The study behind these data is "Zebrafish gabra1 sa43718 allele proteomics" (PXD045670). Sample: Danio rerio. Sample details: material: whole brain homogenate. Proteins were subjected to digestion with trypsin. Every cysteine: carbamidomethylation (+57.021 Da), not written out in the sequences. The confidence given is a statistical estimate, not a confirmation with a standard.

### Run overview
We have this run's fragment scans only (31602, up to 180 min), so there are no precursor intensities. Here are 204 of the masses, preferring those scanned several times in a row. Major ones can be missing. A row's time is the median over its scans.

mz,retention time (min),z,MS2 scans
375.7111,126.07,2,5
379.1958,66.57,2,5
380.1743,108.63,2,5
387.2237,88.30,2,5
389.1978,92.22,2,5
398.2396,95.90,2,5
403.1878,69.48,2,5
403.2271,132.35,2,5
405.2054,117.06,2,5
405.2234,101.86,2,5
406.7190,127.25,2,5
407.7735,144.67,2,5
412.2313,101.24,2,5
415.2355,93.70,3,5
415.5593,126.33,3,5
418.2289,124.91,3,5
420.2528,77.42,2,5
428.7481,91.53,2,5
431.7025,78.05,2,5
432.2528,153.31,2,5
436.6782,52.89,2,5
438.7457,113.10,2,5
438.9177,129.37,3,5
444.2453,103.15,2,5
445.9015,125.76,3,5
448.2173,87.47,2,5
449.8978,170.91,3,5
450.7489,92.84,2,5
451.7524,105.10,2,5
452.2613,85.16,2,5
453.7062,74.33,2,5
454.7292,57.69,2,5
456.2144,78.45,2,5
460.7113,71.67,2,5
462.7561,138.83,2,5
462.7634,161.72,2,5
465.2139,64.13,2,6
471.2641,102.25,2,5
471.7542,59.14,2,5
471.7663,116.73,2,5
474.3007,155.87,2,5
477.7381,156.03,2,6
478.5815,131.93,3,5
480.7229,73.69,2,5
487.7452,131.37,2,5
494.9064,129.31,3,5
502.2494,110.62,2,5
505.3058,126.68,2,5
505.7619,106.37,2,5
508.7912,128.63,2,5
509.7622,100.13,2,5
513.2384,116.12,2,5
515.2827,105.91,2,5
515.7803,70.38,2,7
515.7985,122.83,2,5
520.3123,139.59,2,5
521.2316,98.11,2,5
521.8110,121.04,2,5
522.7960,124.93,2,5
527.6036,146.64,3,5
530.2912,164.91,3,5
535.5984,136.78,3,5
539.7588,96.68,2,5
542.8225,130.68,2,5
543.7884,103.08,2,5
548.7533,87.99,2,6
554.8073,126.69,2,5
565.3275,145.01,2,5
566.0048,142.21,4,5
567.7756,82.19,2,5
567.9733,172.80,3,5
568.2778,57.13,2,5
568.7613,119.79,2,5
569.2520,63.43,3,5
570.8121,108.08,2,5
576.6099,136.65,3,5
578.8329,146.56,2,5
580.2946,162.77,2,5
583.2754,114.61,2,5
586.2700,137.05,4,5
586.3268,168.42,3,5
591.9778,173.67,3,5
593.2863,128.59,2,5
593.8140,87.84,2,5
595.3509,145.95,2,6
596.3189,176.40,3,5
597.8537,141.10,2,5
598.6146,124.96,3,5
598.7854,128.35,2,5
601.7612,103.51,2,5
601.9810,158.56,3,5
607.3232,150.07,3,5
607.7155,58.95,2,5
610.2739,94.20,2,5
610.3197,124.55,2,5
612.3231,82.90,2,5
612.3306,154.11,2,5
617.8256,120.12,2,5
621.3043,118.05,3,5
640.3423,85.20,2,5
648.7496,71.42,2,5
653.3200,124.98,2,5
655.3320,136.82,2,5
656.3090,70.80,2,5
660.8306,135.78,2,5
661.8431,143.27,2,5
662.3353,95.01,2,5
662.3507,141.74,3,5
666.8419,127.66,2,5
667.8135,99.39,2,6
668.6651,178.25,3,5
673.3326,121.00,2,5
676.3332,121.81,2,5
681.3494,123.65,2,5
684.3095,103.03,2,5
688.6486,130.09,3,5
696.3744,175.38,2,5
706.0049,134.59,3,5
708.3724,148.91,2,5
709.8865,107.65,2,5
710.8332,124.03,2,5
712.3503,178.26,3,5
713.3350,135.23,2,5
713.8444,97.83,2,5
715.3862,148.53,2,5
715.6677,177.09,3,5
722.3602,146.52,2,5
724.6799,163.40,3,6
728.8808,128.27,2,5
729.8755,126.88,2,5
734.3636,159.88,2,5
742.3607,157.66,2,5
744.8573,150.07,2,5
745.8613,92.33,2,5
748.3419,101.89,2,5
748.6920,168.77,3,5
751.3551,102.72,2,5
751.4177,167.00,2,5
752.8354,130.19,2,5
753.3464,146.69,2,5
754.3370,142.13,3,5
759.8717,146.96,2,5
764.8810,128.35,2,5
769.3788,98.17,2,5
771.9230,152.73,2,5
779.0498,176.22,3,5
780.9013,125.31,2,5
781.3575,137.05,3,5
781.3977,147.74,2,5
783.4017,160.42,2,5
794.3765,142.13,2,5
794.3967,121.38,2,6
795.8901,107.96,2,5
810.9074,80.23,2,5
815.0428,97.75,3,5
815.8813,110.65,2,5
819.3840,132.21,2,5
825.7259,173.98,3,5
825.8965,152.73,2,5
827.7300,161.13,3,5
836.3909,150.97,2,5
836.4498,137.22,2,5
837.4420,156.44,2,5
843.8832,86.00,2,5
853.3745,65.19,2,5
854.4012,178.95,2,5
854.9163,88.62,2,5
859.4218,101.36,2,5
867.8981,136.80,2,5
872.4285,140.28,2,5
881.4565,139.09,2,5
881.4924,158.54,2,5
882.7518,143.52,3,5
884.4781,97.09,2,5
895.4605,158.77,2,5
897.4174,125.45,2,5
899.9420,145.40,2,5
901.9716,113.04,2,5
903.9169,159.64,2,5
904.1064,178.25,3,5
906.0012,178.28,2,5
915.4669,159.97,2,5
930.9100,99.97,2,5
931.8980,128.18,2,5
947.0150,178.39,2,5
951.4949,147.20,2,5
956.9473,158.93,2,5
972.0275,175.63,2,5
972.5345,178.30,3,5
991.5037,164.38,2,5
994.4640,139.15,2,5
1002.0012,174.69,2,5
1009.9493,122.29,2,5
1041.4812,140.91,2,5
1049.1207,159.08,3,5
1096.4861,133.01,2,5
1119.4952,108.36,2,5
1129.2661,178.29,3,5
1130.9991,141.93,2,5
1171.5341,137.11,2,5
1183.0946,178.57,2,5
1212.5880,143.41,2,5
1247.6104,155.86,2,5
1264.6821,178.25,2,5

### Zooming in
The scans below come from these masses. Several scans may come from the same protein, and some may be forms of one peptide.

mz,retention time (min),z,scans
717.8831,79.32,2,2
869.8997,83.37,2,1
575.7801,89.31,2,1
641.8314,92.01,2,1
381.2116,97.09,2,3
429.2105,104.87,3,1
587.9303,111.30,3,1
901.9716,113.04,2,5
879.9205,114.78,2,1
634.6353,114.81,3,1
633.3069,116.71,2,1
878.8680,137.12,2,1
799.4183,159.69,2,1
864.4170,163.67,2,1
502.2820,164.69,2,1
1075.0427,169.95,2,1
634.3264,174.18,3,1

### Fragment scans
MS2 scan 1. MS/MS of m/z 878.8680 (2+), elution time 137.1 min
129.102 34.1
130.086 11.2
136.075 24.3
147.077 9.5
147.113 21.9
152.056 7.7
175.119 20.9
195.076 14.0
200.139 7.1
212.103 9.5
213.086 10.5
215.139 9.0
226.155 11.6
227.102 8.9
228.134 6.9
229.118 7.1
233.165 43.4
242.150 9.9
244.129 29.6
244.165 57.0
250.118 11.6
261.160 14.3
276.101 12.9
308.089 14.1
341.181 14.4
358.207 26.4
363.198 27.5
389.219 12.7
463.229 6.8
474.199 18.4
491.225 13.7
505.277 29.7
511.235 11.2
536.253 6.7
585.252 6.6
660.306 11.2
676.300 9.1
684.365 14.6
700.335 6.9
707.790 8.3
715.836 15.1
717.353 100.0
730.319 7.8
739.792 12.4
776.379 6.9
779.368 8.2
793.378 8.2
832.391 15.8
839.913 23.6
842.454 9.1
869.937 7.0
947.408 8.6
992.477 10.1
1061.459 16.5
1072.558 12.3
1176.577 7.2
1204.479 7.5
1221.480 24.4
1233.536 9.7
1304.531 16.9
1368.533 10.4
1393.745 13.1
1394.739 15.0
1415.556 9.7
Candidate: FLQM(+15.99)CNDDPDFNPK [high]
Fragment annotation: 129.102 -> y1-H2O, 130.086 -> y1-NH3, 147.113 -> y1, 212.103 -> int NP, 213.086 -> int DP, 226.155 -> y2-H2O, 233.165 -> a2, 242.150 -> int LQ, 244.165 -> y2, 261.160 -> b2, 276.101 -> int QM(+15.99), 341.181 -> y3-NH3, 358.207 -> y3, 389.219 -> b3, 474.199 -> int PDFN, 505.277 -> y4, 536.253 -> b4, 700.335 -> y6-NH3, 717.353 -> y6, 739.792 -> y12-H2O²⁺, 832.391 -> y7, 947.408 -> y8, 1061.459 -> y9, 1221.480 -> y10, 1368.533 -> y11

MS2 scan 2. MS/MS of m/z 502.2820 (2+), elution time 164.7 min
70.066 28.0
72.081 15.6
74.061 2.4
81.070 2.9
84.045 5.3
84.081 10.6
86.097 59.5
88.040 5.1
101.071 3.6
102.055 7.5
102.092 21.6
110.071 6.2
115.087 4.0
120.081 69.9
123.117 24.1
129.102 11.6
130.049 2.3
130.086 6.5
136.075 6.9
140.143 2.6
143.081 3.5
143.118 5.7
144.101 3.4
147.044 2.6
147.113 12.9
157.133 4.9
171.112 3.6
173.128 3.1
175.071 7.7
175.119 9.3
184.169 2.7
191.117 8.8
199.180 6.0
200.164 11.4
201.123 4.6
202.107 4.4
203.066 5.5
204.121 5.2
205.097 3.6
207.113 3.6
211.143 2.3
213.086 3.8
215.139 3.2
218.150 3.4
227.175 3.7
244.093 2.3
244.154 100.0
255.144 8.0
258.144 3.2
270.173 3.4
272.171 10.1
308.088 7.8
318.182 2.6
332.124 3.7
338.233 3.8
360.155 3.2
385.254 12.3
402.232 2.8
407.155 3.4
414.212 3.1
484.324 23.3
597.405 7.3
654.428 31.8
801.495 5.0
Candidate: DSFGLVLPR [high]
Fragment annotation: 70.066 -> imm(P), 72.081 -> imm(V), 86.097 -> imm(L/I), 88.040 -> a1, 120.081 -> imm(F), 143.118 -> int GL-CO, 171.112 -> int GL, 175.071 -> a2, 175.119 -> y1, 203.066 -> b2, 205.097 -> int FG, 211.143 -> int LP, 255.144 -> y2-NH3, 272.171 -> y2, 318.182 -> int FGL, 332.124 -> b3-H2O, 385.254 -> y3, 407.155 -> b4, 484.324 -> y4, 597.405 -> y5, 654.428 -> y6, 801.495 -> y7

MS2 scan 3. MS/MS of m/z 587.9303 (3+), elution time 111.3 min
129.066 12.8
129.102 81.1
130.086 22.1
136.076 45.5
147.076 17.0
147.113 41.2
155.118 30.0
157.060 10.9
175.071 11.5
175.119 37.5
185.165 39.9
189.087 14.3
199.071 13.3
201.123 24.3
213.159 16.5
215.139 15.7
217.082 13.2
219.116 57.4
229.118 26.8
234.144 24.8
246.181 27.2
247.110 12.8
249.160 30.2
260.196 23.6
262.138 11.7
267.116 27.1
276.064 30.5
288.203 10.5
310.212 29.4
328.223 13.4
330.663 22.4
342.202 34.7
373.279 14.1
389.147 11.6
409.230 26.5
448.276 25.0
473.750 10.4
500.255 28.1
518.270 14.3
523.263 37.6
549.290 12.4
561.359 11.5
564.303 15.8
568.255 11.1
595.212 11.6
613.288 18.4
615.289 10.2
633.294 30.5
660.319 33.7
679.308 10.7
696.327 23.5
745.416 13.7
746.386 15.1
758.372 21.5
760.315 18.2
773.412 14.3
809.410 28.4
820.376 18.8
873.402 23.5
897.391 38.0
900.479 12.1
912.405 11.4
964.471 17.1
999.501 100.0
Candidate: SSENGVDTVIM(+15.99)GM(+15.99)PHR [fairly high]
Fragment annotation: 147.076 -> a2, 157.060 -> b2-H2O, 175.071 -> b2, 175.119 -> y1, 409.230 -> y3, 549.290 -> y5-CH4SO, 613.288 -> y5, 696.327 -> y6-CH4SO, 760.315 -> y6, 809.410 -> y7-CH4SO, 873.402 -> y7

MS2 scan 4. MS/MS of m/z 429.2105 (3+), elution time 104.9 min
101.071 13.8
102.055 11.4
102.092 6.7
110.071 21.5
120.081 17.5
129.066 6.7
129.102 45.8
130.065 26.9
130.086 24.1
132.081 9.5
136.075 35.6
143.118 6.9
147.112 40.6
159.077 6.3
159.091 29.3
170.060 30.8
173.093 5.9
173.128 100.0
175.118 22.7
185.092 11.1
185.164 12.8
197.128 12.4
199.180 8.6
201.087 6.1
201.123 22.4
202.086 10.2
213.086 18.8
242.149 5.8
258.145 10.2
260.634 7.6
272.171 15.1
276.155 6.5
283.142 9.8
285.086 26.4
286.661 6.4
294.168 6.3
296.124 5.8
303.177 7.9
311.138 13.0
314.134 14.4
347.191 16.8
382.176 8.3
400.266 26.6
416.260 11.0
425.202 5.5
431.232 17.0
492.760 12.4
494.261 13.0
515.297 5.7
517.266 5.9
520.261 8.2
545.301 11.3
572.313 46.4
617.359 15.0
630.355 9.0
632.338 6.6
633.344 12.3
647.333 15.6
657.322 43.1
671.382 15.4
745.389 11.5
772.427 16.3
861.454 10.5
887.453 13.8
Candidate: WDPDTVGDKPR [high]
Fragment annotation: 159.091 -> imm(W), 175.118 -> y1, 272.171 -> y2, 286.661 -> y5²⁺, 400.266 -> y3, 492.760 -> y9²⁺, 515.297 -> y4, 572.313 -> y5, 671.382 -> y6, 772.427 -> y7, 887.453 -> y8
Likely interfering peptide: HRPELIDYDK, 3+, precursor 429.22. Ions: 147.112 -> y1, 294.168 -> b2, 425.202 -> y3, 520.261 -> b4, 633.344 -> b5, 861.454 -> b7

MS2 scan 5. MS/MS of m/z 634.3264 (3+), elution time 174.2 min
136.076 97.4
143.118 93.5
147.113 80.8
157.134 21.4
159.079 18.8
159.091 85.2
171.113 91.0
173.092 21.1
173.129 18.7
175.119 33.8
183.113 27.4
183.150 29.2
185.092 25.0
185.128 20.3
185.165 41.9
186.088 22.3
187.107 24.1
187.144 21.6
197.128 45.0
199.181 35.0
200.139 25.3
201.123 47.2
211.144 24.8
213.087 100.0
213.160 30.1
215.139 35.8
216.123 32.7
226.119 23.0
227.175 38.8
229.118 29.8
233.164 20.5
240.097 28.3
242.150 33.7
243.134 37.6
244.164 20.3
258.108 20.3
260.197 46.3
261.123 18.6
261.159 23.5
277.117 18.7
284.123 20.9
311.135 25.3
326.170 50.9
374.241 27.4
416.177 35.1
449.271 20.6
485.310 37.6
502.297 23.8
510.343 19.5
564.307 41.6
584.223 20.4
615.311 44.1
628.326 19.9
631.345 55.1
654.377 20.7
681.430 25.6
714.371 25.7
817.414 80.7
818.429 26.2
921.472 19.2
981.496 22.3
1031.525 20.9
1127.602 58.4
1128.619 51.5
Candidate: IVTAQDLEDVWEQNLK [high]
Fragment annotation: 147.113 -> y1, 159.091 -> imm(W), 185.165 -> a2, 213.160 -> b2, 260.197 -> y2, 374.241 -> y3, 416.177 -> int TAQD, 502.297 -> y4, 628.326 -> b6, 631.345 -> y5, 817.414 -> y6, 1031.525 -> y8

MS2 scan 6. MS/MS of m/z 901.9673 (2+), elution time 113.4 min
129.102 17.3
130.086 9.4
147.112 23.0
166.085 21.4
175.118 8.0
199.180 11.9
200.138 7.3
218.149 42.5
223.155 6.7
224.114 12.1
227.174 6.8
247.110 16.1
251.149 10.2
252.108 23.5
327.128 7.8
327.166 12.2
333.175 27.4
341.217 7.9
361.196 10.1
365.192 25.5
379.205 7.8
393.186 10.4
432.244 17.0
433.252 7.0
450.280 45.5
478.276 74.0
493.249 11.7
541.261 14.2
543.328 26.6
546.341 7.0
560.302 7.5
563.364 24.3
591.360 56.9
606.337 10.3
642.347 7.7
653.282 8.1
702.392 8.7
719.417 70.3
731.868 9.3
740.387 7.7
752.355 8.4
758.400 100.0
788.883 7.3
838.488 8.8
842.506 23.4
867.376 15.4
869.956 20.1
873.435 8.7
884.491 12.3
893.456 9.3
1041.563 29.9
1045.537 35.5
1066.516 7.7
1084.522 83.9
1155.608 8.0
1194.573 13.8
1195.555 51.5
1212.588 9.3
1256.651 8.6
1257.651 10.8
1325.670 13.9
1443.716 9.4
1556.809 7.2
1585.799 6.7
Candidate: IINHIQPNDPTQVDAK [fairly high]
Fragment annotation: 129.102 -> y1-H2O, 130.086 -> y1-NH3, 147.112 -> y1, 199.180 -> a2, 200.138 -> y2-H2O, 218.149 -> y2, 223.155 -> int HI-CO, 224.114 -> int NH-CO, 227.174 -> b2, 251.149 -> int HI, 252.108 -> int NH, 327.128 -> int PND, 327.166 -> int PTQ, 333.175 -> y3, 341.217 -> b3, 365.192 -> int INH, 379.205 -> int HIQ, 432.244 -> y4, 450.280 -> a4, 478.276 -> b4, 493.249 -> int NHIQ, 541.261 -> int PTQVD, 560.302 -> y5, 563.364 -> a5, 591.360 -> b5, 702.392 -> b6-NH3, 719.417 -> b6, 731.868 -> y13²⁺, 740.387 -> y7-H2O, 758.400 -> y7, 788.883 -> y14²⁺, 873.435 -> y8, 893.456 -> p-NH3²⁺, 1045.537 -> b9, 1066.516 -> y10-H2O, 1084.522 -> y10, 1194.573 -> y11-H2O, 1195.555 -> y11-NH3, 1212.588 -> y11, 1325.670 -> y12, 1585.799 -> b14

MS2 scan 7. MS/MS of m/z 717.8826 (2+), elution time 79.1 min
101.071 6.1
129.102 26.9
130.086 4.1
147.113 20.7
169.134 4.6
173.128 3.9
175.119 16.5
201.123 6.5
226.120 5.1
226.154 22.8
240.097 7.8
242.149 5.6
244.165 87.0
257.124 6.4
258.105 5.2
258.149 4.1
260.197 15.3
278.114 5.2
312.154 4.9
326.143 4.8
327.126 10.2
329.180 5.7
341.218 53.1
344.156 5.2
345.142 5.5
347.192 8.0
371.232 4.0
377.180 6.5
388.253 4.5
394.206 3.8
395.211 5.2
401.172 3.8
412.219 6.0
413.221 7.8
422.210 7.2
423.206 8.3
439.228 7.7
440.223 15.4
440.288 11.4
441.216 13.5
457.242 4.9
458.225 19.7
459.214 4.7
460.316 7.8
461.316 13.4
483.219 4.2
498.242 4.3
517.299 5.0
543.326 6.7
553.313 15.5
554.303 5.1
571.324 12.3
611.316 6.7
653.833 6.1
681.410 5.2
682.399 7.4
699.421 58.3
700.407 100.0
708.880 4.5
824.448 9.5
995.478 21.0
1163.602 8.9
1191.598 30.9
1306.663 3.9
Candidate: KPQQEPTGEPVPK [high]
Fragment annotation: 101.071 -> imm(Q), 129.102 -> y1-H2O, 130.086 -> y1-NH3, 147.113 -> y1, 226.154 -> b2, 244.165 -> y2, 440.288 -> y4, 483.219 -> int PQQE, 498.242 -> b9²⁺, 611.316 -> b5, 653.833 -> y12²⁺, 708.880 -> p-H2O²⁺, 824.448 -> y8, 995.478 -> b9, 1163.602 -> a11, 1191.598 -> b11, 1306.663 -> y12

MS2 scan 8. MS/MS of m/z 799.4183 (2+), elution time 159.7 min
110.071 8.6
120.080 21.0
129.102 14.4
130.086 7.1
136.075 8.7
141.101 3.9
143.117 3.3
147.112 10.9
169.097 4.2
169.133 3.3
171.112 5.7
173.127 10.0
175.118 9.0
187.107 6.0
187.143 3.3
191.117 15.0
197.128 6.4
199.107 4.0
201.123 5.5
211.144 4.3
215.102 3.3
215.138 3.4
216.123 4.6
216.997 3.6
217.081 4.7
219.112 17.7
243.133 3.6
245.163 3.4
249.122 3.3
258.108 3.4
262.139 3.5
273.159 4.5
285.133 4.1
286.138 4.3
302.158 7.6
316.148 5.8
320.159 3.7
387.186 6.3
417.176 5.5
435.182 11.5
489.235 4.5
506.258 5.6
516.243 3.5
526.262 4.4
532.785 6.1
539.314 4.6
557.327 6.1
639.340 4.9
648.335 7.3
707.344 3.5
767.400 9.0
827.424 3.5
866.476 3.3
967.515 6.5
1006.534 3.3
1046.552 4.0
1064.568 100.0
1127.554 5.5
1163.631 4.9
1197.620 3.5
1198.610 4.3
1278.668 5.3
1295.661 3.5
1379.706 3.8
Candidate: AFTDVPTVQIYSTR [high]
Fragment annotation: 120.080 -> imm(F), 136.075 -> imm(Y), 169.133 -> int VP-CO, 171.112 -> int PT-CO, 173.127 -> int TV-CO, 175.118 -> y1, 187.107 -> int DV-CO, 191.117 -> a2, 197.128 -> int VP, 199.107 -> int PT, 201.123 -> int TV, 215.102 -> int DV, 217.081 -> int TD, 219.112 -> b2, 249.122 -> int FT, 316.148 -> int TDV, 320.159 -> b3, 417.176 -> b4-H2O, 435.182 -> b4, 516.243 -> b5-H2O, 526.262 -> y4, 532.785 -> y9²⁺, 539.314 -> int PTVQI, 639.340 -> y5, 767.400 -> y6, 866.476 -> y7, 967.515 -> y8, 1046.552 -> y9-H2O, 1064.568 -> y9, 1163.631 -> y10, 1278.668 -> y11, 1379.706 -> y12

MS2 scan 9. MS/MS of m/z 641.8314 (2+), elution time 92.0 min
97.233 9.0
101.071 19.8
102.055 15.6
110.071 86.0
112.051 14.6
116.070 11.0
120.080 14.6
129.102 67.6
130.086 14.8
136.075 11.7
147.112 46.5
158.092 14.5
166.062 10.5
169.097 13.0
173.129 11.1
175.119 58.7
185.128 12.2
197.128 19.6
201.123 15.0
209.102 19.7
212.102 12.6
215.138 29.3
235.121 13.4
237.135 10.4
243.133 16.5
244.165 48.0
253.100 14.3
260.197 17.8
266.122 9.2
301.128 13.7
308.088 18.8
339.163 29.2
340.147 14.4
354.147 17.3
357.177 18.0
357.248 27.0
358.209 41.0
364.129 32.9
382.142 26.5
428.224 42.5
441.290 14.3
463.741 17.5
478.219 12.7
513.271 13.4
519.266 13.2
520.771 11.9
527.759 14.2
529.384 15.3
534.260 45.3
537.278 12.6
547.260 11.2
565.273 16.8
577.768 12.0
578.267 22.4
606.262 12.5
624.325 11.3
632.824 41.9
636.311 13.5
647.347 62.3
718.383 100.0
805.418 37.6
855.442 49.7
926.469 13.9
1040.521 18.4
Candidate: ELNAHALGSGASR [high]
Fragment annotation: 102.055 -> a1, 110.071 -> imm(H), 158.092 -> y1-NH3, 175.119 -> y1, 185.128 -> int AL, 209.102 -> int AH, 215.138 -> a2, 243.133 -> b2, 339.163 -> b3-H2O, 340.147 -> b3-NH3, 357.177 -> b3, 428.224 -> y9²⁺, 463.741 -> y10²⁺, 520.771 -> y11²⁺, 534.260 -> y6, 537.278 -> a5, 547.260 -> b5-H2O, 565.273 -> b5, 632.824 -> p-H2O²⁺, 636.311 -> b6, 647.347 -> y7, 718.383 -> y8, 855.442 -> y9, 926.469 -> y10, 1040.521 -> y11

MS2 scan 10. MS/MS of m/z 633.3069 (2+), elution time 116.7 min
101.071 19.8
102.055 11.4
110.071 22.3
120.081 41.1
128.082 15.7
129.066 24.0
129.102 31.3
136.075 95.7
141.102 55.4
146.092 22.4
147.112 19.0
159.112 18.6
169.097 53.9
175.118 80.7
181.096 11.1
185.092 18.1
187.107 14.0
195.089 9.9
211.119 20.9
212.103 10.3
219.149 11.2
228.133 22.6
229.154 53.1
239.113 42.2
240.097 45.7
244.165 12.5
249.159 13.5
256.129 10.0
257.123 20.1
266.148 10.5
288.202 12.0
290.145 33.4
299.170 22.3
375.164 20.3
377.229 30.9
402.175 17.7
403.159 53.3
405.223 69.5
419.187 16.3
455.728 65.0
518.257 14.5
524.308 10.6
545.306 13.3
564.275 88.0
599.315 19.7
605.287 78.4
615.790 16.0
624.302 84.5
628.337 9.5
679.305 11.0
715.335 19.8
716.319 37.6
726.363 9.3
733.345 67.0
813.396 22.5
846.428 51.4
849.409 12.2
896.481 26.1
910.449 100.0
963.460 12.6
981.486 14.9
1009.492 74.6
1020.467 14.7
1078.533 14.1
Candidate: QQYLQSVEDR [high]
Fragment annotation: 101.071 -> a1, 102.055 -> imm(E), 136.075 -> imm(Y), 159.112 -> int SV-CO, 169.097 -> int SV-H2O, 175.118 -> y1, 187.107 -> int SV, 239.113 -> b2-H2O, 240.097 -> b2-NH3, 257.123 -> b2, 290.145 -> y2, 402.175 -> b3-H2O, 403.159 -> b3-NH3, 419.187 -> y3, 518.257 -> y4, 605.287 -> y5, 624.302 -> p-H2O²⁺, 715.335 -> y6-H2O, 716.319 -> y6-NH3, 733.345 -> y6, 846.428 -> y7, 1009.492 -> y8
Likely interfering peptide: M(+15.99)PGNGLDPYER, 2+, precursor 632.78. Ions: 564.275 -> y4, 679.305 -> y5, 849.409 -> y7, 1020.467 -> y9

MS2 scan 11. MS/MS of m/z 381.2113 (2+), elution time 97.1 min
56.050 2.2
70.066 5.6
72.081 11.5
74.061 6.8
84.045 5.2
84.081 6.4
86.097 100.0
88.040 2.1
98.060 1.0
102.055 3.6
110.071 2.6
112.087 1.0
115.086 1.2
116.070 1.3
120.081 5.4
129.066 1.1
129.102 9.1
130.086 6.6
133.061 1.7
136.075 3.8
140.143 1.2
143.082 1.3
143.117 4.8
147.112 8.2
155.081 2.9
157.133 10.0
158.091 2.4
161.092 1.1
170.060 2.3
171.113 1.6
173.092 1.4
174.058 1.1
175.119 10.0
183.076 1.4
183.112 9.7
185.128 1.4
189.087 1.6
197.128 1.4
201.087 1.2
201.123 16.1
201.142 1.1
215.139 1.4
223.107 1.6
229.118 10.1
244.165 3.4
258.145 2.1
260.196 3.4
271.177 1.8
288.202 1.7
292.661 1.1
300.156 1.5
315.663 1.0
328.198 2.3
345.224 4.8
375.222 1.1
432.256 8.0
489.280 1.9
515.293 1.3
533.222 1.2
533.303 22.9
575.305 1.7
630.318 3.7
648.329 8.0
Candidate: LDTSGLR [high]
Fragment annotation: 74.061 -> imm(T), 86.097 -> imm(L/I), 88.040 -> imm(D), 112.087 -> imm(R-NH3), 143.117 -> int GL-CO, 158.091 -> y1-NH3, 161.092 -> int TS-CO, 171.113 -> int GL, 175.119 -> y1, 189.087 -> int TS, 201.123 -> a2, 229.118 -> b2, 258.145 -> int SGL, 271.177 -> y2-NH3, 288.202 -> y2, 315.663 -> y6-H2O²⁺, 328.198 -> y3-NH3, 345.224 -> y3, 432.256 -> y4, 515.293 -> y5-H2O, 533.303 -> y5, 630.318 -> y6-H2O, 648.329 -> y6

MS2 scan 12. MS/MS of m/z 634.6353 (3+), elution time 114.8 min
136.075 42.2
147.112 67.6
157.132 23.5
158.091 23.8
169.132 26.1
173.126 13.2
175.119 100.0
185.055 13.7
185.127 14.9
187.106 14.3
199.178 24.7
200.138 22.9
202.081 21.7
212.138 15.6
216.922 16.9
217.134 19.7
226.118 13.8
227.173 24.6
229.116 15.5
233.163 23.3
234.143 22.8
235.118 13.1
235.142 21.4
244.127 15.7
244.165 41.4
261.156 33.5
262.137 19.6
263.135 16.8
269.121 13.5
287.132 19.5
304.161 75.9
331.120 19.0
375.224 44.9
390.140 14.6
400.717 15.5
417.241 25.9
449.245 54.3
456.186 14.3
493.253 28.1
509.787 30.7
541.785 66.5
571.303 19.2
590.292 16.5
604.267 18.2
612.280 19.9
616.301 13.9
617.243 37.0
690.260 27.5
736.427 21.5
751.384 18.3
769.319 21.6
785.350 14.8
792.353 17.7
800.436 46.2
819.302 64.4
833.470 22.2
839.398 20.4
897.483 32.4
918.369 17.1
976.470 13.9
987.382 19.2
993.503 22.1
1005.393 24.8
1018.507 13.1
Candidate: SDSREDEVSPPM(+15.99)NPVVK [fairly high]
Fragment annotation: 147.112 -> y1, 173.126 -> y3²⁺, 185.055 -> b2-H2O, 400.717 -> y7²⁺, 417.241 -> y8-CH4SO²⁺, 449.245 -> y8²⁺, 456.186 -> int PPM(+15.99)N, 690.260 -> b6, 736.427 -> y7-CH4SO, 800.436 -> y7, 819.302 -> b7, 897.483 -> y8, 918.369 -> b8, 987.382 -> b9-H2O, 1005.393 -> b9

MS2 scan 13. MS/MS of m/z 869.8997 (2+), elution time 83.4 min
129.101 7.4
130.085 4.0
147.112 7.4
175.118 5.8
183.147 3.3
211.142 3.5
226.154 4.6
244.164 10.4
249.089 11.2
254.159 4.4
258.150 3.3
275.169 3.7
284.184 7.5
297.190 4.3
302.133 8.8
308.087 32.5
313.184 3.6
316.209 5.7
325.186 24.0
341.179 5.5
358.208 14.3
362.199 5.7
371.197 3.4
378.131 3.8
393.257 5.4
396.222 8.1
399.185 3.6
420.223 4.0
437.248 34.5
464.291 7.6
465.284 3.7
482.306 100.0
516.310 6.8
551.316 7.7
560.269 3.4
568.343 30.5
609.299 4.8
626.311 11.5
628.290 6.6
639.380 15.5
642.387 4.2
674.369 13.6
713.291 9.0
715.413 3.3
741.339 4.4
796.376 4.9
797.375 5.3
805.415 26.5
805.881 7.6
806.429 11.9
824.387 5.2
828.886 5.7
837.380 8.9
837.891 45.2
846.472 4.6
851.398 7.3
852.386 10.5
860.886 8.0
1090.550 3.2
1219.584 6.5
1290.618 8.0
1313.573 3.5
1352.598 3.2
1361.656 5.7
Candidate: M(+15.99)TEAAEEDRTLNSQK [fairly high]
Fragment annotation: 129.101 -> y1-H2O, 130.085 -> y1-NH3, 147.112 -> y1, 249.089 -> b2, 275.169 -> y2, 362.199 -> y3, 378.131 -> b3, 796.376 -> y14²⁺, 837.891 -> p-CH4SO²⁺, 846.472 -> y7, 860.886 -> p-H2O²⁺, 1090.550 -> y9, 1219.584 -> y10, 1290.618 -> y11, 1361.656 -> y12

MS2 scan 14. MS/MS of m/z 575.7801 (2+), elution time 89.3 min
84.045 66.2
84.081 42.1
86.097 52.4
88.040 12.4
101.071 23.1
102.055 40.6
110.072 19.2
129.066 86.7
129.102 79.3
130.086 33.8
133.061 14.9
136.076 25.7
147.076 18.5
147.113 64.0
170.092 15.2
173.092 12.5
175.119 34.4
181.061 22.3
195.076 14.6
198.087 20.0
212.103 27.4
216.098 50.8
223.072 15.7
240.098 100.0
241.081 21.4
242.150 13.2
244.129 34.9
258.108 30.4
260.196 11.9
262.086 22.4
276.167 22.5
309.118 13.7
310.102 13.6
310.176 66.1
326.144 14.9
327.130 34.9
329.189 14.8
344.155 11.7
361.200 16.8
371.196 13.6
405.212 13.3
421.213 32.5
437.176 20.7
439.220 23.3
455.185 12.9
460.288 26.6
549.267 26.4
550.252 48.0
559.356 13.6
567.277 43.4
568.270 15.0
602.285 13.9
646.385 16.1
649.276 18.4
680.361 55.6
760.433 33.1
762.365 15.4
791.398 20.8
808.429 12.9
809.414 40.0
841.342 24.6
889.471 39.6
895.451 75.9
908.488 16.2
Candidate: NM(+15.99)ENSVAITR [high]
Fragment annotation: 84.045 -> imm(E-H2O), 86.097 -> imm(L/I), 102.055 -> imm(E), 175.119 -> y1, 198.087 -> b2-CH4SO, 262.086 -> b2, 276.167 -> y2, 327.130 -> b3-CH4SO, 460.288 -> y4, 559.356 -> y5, 646.385 -> y6, 760.433 -> y7, 889.471 -> y8

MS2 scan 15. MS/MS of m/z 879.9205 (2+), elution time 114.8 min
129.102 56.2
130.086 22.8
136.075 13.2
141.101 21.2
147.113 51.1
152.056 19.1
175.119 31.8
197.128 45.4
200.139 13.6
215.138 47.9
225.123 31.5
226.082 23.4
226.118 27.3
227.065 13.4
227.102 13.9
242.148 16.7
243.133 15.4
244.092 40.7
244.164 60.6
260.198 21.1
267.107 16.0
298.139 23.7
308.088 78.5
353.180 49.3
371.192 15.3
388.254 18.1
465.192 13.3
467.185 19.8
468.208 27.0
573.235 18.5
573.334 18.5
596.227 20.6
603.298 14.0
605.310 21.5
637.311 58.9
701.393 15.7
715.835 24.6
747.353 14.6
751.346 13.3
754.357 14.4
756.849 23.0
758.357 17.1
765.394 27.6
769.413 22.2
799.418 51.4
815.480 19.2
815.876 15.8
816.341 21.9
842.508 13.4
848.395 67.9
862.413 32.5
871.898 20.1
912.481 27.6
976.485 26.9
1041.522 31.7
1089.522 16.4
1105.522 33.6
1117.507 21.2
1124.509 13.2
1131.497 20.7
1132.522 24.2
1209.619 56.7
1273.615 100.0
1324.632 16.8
Candidate: ELQDPAEM(+15.99)QQNAQLK [high]
Fragment annotation: 129.102 -> y1-H2O, 130.086 -> y1-NH3, 147.113 -> y1, 215.138 -> a2, 225.123 -> b2-H2O, 243.133 -> b2, 260.198 -> y2, 298.139 -> int PAE, 353.180 -> b3-H2O, 371.192 -> b3, 388.254 -> y3, 468.208 -> b4-H2O, 573.235 -> int PAEM(+15.99)Q, 573.334 -> y5, 605.310 -> y11-CH4SO²⁺, 637.311 -> y11²⁺, 701.393 -> y6, 912.481 -> y8-CH4SO, 976.485 -> y8, 1041.522 -> y9-CH4SO, 1105.522 -> y9, 1209.619 -> y11-CH4SO, 1273.615 -> y11

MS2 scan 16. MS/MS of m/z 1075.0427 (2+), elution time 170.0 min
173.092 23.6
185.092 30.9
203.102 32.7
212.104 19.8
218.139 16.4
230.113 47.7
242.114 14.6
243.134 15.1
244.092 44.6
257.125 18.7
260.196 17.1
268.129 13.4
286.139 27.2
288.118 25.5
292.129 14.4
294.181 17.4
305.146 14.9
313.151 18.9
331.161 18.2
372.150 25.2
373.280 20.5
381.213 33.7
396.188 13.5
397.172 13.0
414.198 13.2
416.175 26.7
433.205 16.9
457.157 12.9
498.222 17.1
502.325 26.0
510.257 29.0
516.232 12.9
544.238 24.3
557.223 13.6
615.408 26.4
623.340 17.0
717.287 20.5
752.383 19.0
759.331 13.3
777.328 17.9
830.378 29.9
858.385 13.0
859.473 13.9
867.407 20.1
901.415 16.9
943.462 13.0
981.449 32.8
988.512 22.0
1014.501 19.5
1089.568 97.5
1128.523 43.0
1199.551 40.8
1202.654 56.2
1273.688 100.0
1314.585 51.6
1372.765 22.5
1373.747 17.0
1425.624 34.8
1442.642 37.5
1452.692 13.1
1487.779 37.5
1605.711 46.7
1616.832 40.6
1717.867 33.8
Candidate: TTTQTEDVAITEEDLELIK [high]
Fragment annotation: 185.092 -> b2-H2O, 203.102 -> b2, 260.196 -> y2, 286.139 -> b3-H2O, 313.151 -> int TTQ-H2O, 331.161 -> int TTQ, 373.280 -> y3, 414.198 -> b4-H2O, 502.325 -> y4, 516.232 -> b5-NH3, 615.408 -> y5, 777.328 -> b7, 858.385 -> b8-H2O, 859.473 -> y7, 988.512 -> y8, 1089.568 -> y9, 1202.654 -> y10, 1273.688 -> y11, 1372.765 -> y12, 1487.779 -> y13, 1616.832 -> y14, 1717.867 -> y15
Likely interfering peptide: TADQQYQDAFNDELESFK, 2+, precursor 1074.97. Ions: 173.092 -> b2, 288.118 -> b3, 294.181 -> y2, 381.213 -> y3, 416.175 -> b4, 510.257 -> y4, 544.238 -> b5, 623.340 -> y5, 752.383 -> y6, 867.407 -> y7, 981.449 -> y8, 1128.523 -> y9, 1199.551 -> y10, 1314.585 -> y11, 1442.642 -> y12, 1605.711 -> y13

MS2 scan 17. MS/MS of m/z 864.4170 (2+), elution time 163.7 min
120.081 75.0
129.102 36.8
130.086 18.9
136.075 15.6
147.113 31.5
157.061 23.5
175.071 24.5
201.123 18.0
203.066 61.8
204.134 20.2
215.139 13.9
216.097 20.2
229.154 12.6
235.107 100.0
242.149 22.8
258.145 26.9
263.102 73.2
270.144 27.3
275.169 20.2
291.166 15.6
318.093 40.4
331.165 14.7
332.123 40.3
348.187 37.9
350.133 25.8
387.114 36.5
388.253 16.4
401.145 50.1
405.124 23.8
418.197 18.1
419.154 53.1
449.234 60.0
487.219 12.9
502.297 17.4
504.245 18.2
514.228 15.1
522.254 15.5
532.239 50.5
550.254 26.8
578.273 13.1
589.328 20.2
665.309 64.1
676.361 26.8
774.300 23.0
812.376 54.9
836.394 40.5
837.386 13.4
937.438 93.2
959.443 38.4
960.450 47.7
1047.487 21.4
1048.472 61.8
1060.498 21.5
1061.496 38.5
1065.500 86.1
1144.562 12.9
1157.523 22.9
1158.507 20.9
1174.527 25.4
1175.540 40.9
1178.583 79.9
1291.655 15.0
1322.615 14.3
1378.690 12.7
Candidate: DFSSLIQTCSSNIQK [high]
Fragment annotation: 120.081 -> imm(F), 129.102 -> y1-H2O, 130.086 -> y1-NH3, 147.113 -> y1, 157.061 -> int SS-H2O, 175.071 -> int SS, 201.123 -> int SL, 235.107 -> a2, 242.149 -> int IQ, 258.145 -> y2-NH3, 263.102 -> b2, 275.169 -> y2, 332.123 -> b3-H2O, 350.133 -> b3, 388.253 -> y3, 419.154 -> b4-H2O, 502.297 -> y4, 522.254 -> a5, 532.239 -> b5-H2O, 550.254 -> b5, 589.328 -> y5, 676.361 -> y6, 836.394 -> y7, 937.438 -> y8, 1047.487 -> y9-H2O, 1048.472 -> y9-NH3, 1065.500 -> y9, 1178.583 -> y10, 1291.655 -> y11, 1378.690 -> y12
Likely interfering peptide: SDDSFNTFFSETGSGK, 2+, precursor 863.36. Ions: 203.066 -> b2, 204.134 -> y2, 291.166 -> y3, 318.093 -> b3, 348.187 -> y4, 405.124 -> b4, 449.234 -> y5, 578.273 -> y6, 665.309 -> y7, 812.376 -> y8, 959.443 -> y9, 1060.498 -> y10, 1174.527 -> y11

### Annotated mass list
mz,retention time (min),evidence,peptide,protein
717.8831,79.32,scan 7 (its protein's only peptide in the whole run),KPQQEPTGEPVPK,hmga2 (rests on one peptide)
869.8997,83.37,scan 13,M(+15.99)TEAAEEDRTLNSQK,iws1
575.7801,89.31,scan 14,NM(+15.99)ENSVAITR,ogdha
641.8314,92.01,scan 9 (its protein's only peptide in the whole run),ELNAHALGSGASR,scamp3 (rests on one peptide)
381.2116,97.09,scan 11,LDTSGLR,stx12
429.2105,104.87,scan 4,WDPDTVGDKPR,sdhb
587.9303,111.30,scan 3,SSENGVDTVIM(+15.99)GM(+15.99)PHR,ogdha
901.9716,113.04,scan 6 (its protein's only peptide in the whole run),IINHIQPNDPTQVDAK,mt-atp8 (rests on one peptide)
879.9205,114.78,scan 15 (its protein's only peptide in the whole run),ELQDPAEM(+15.99)QQNAQLK,cygb1 (rests on one peptide)
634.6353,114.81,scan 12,SDSREDEVSPPM(+15.99)NPVVK,prkar1aa
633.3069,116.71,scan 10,QQYLQSVEDR,sdhb
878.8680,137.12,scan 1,FLQM(+15.99)CNDDPDFNPK,ogdha
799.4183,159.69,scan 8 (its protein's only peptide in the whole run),AFTDVPTVQIYSTR,clasp2 (rests on one peptide)
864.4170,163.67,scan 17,DFSSLIQTCSSNIQK,stx12
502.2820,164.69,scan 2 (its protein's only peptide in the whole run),DSFGLVLPR,tsr1 (rests on one peptide)
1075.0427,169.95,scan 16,TTTQTEDVAITEEDLELIK,stx12
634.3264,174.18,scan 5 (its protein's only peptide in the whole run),IVTAQDLEDVWEQNLK,mrpl46 (rests on one peptide)

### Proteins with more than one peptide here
- Scans 1, 3 and 14: 3 peptides of 2-oxoglutarate dehydrogenase complex component E1 (ogdha, A0A8M2BJT5). These scans cover residues 329-344, 830-843 and 951-960 of its 1054 residues.
- Scans 4 and 10: 2 peptides of Succinate dehydrogenase [ubiquinone] iron-sulfur subunit, mitochondrial (sdhb, A5PL98). These scans cover residues 46-56 and 167-176 of its 280 residues.
- Scans 11, 16 and 17: 3 peptides of Syntaxin-12 isoform X1 (stx12, A0AC58HY10). These scans cover residues 14-28, 47-53 and 157-175 of its 267 residues.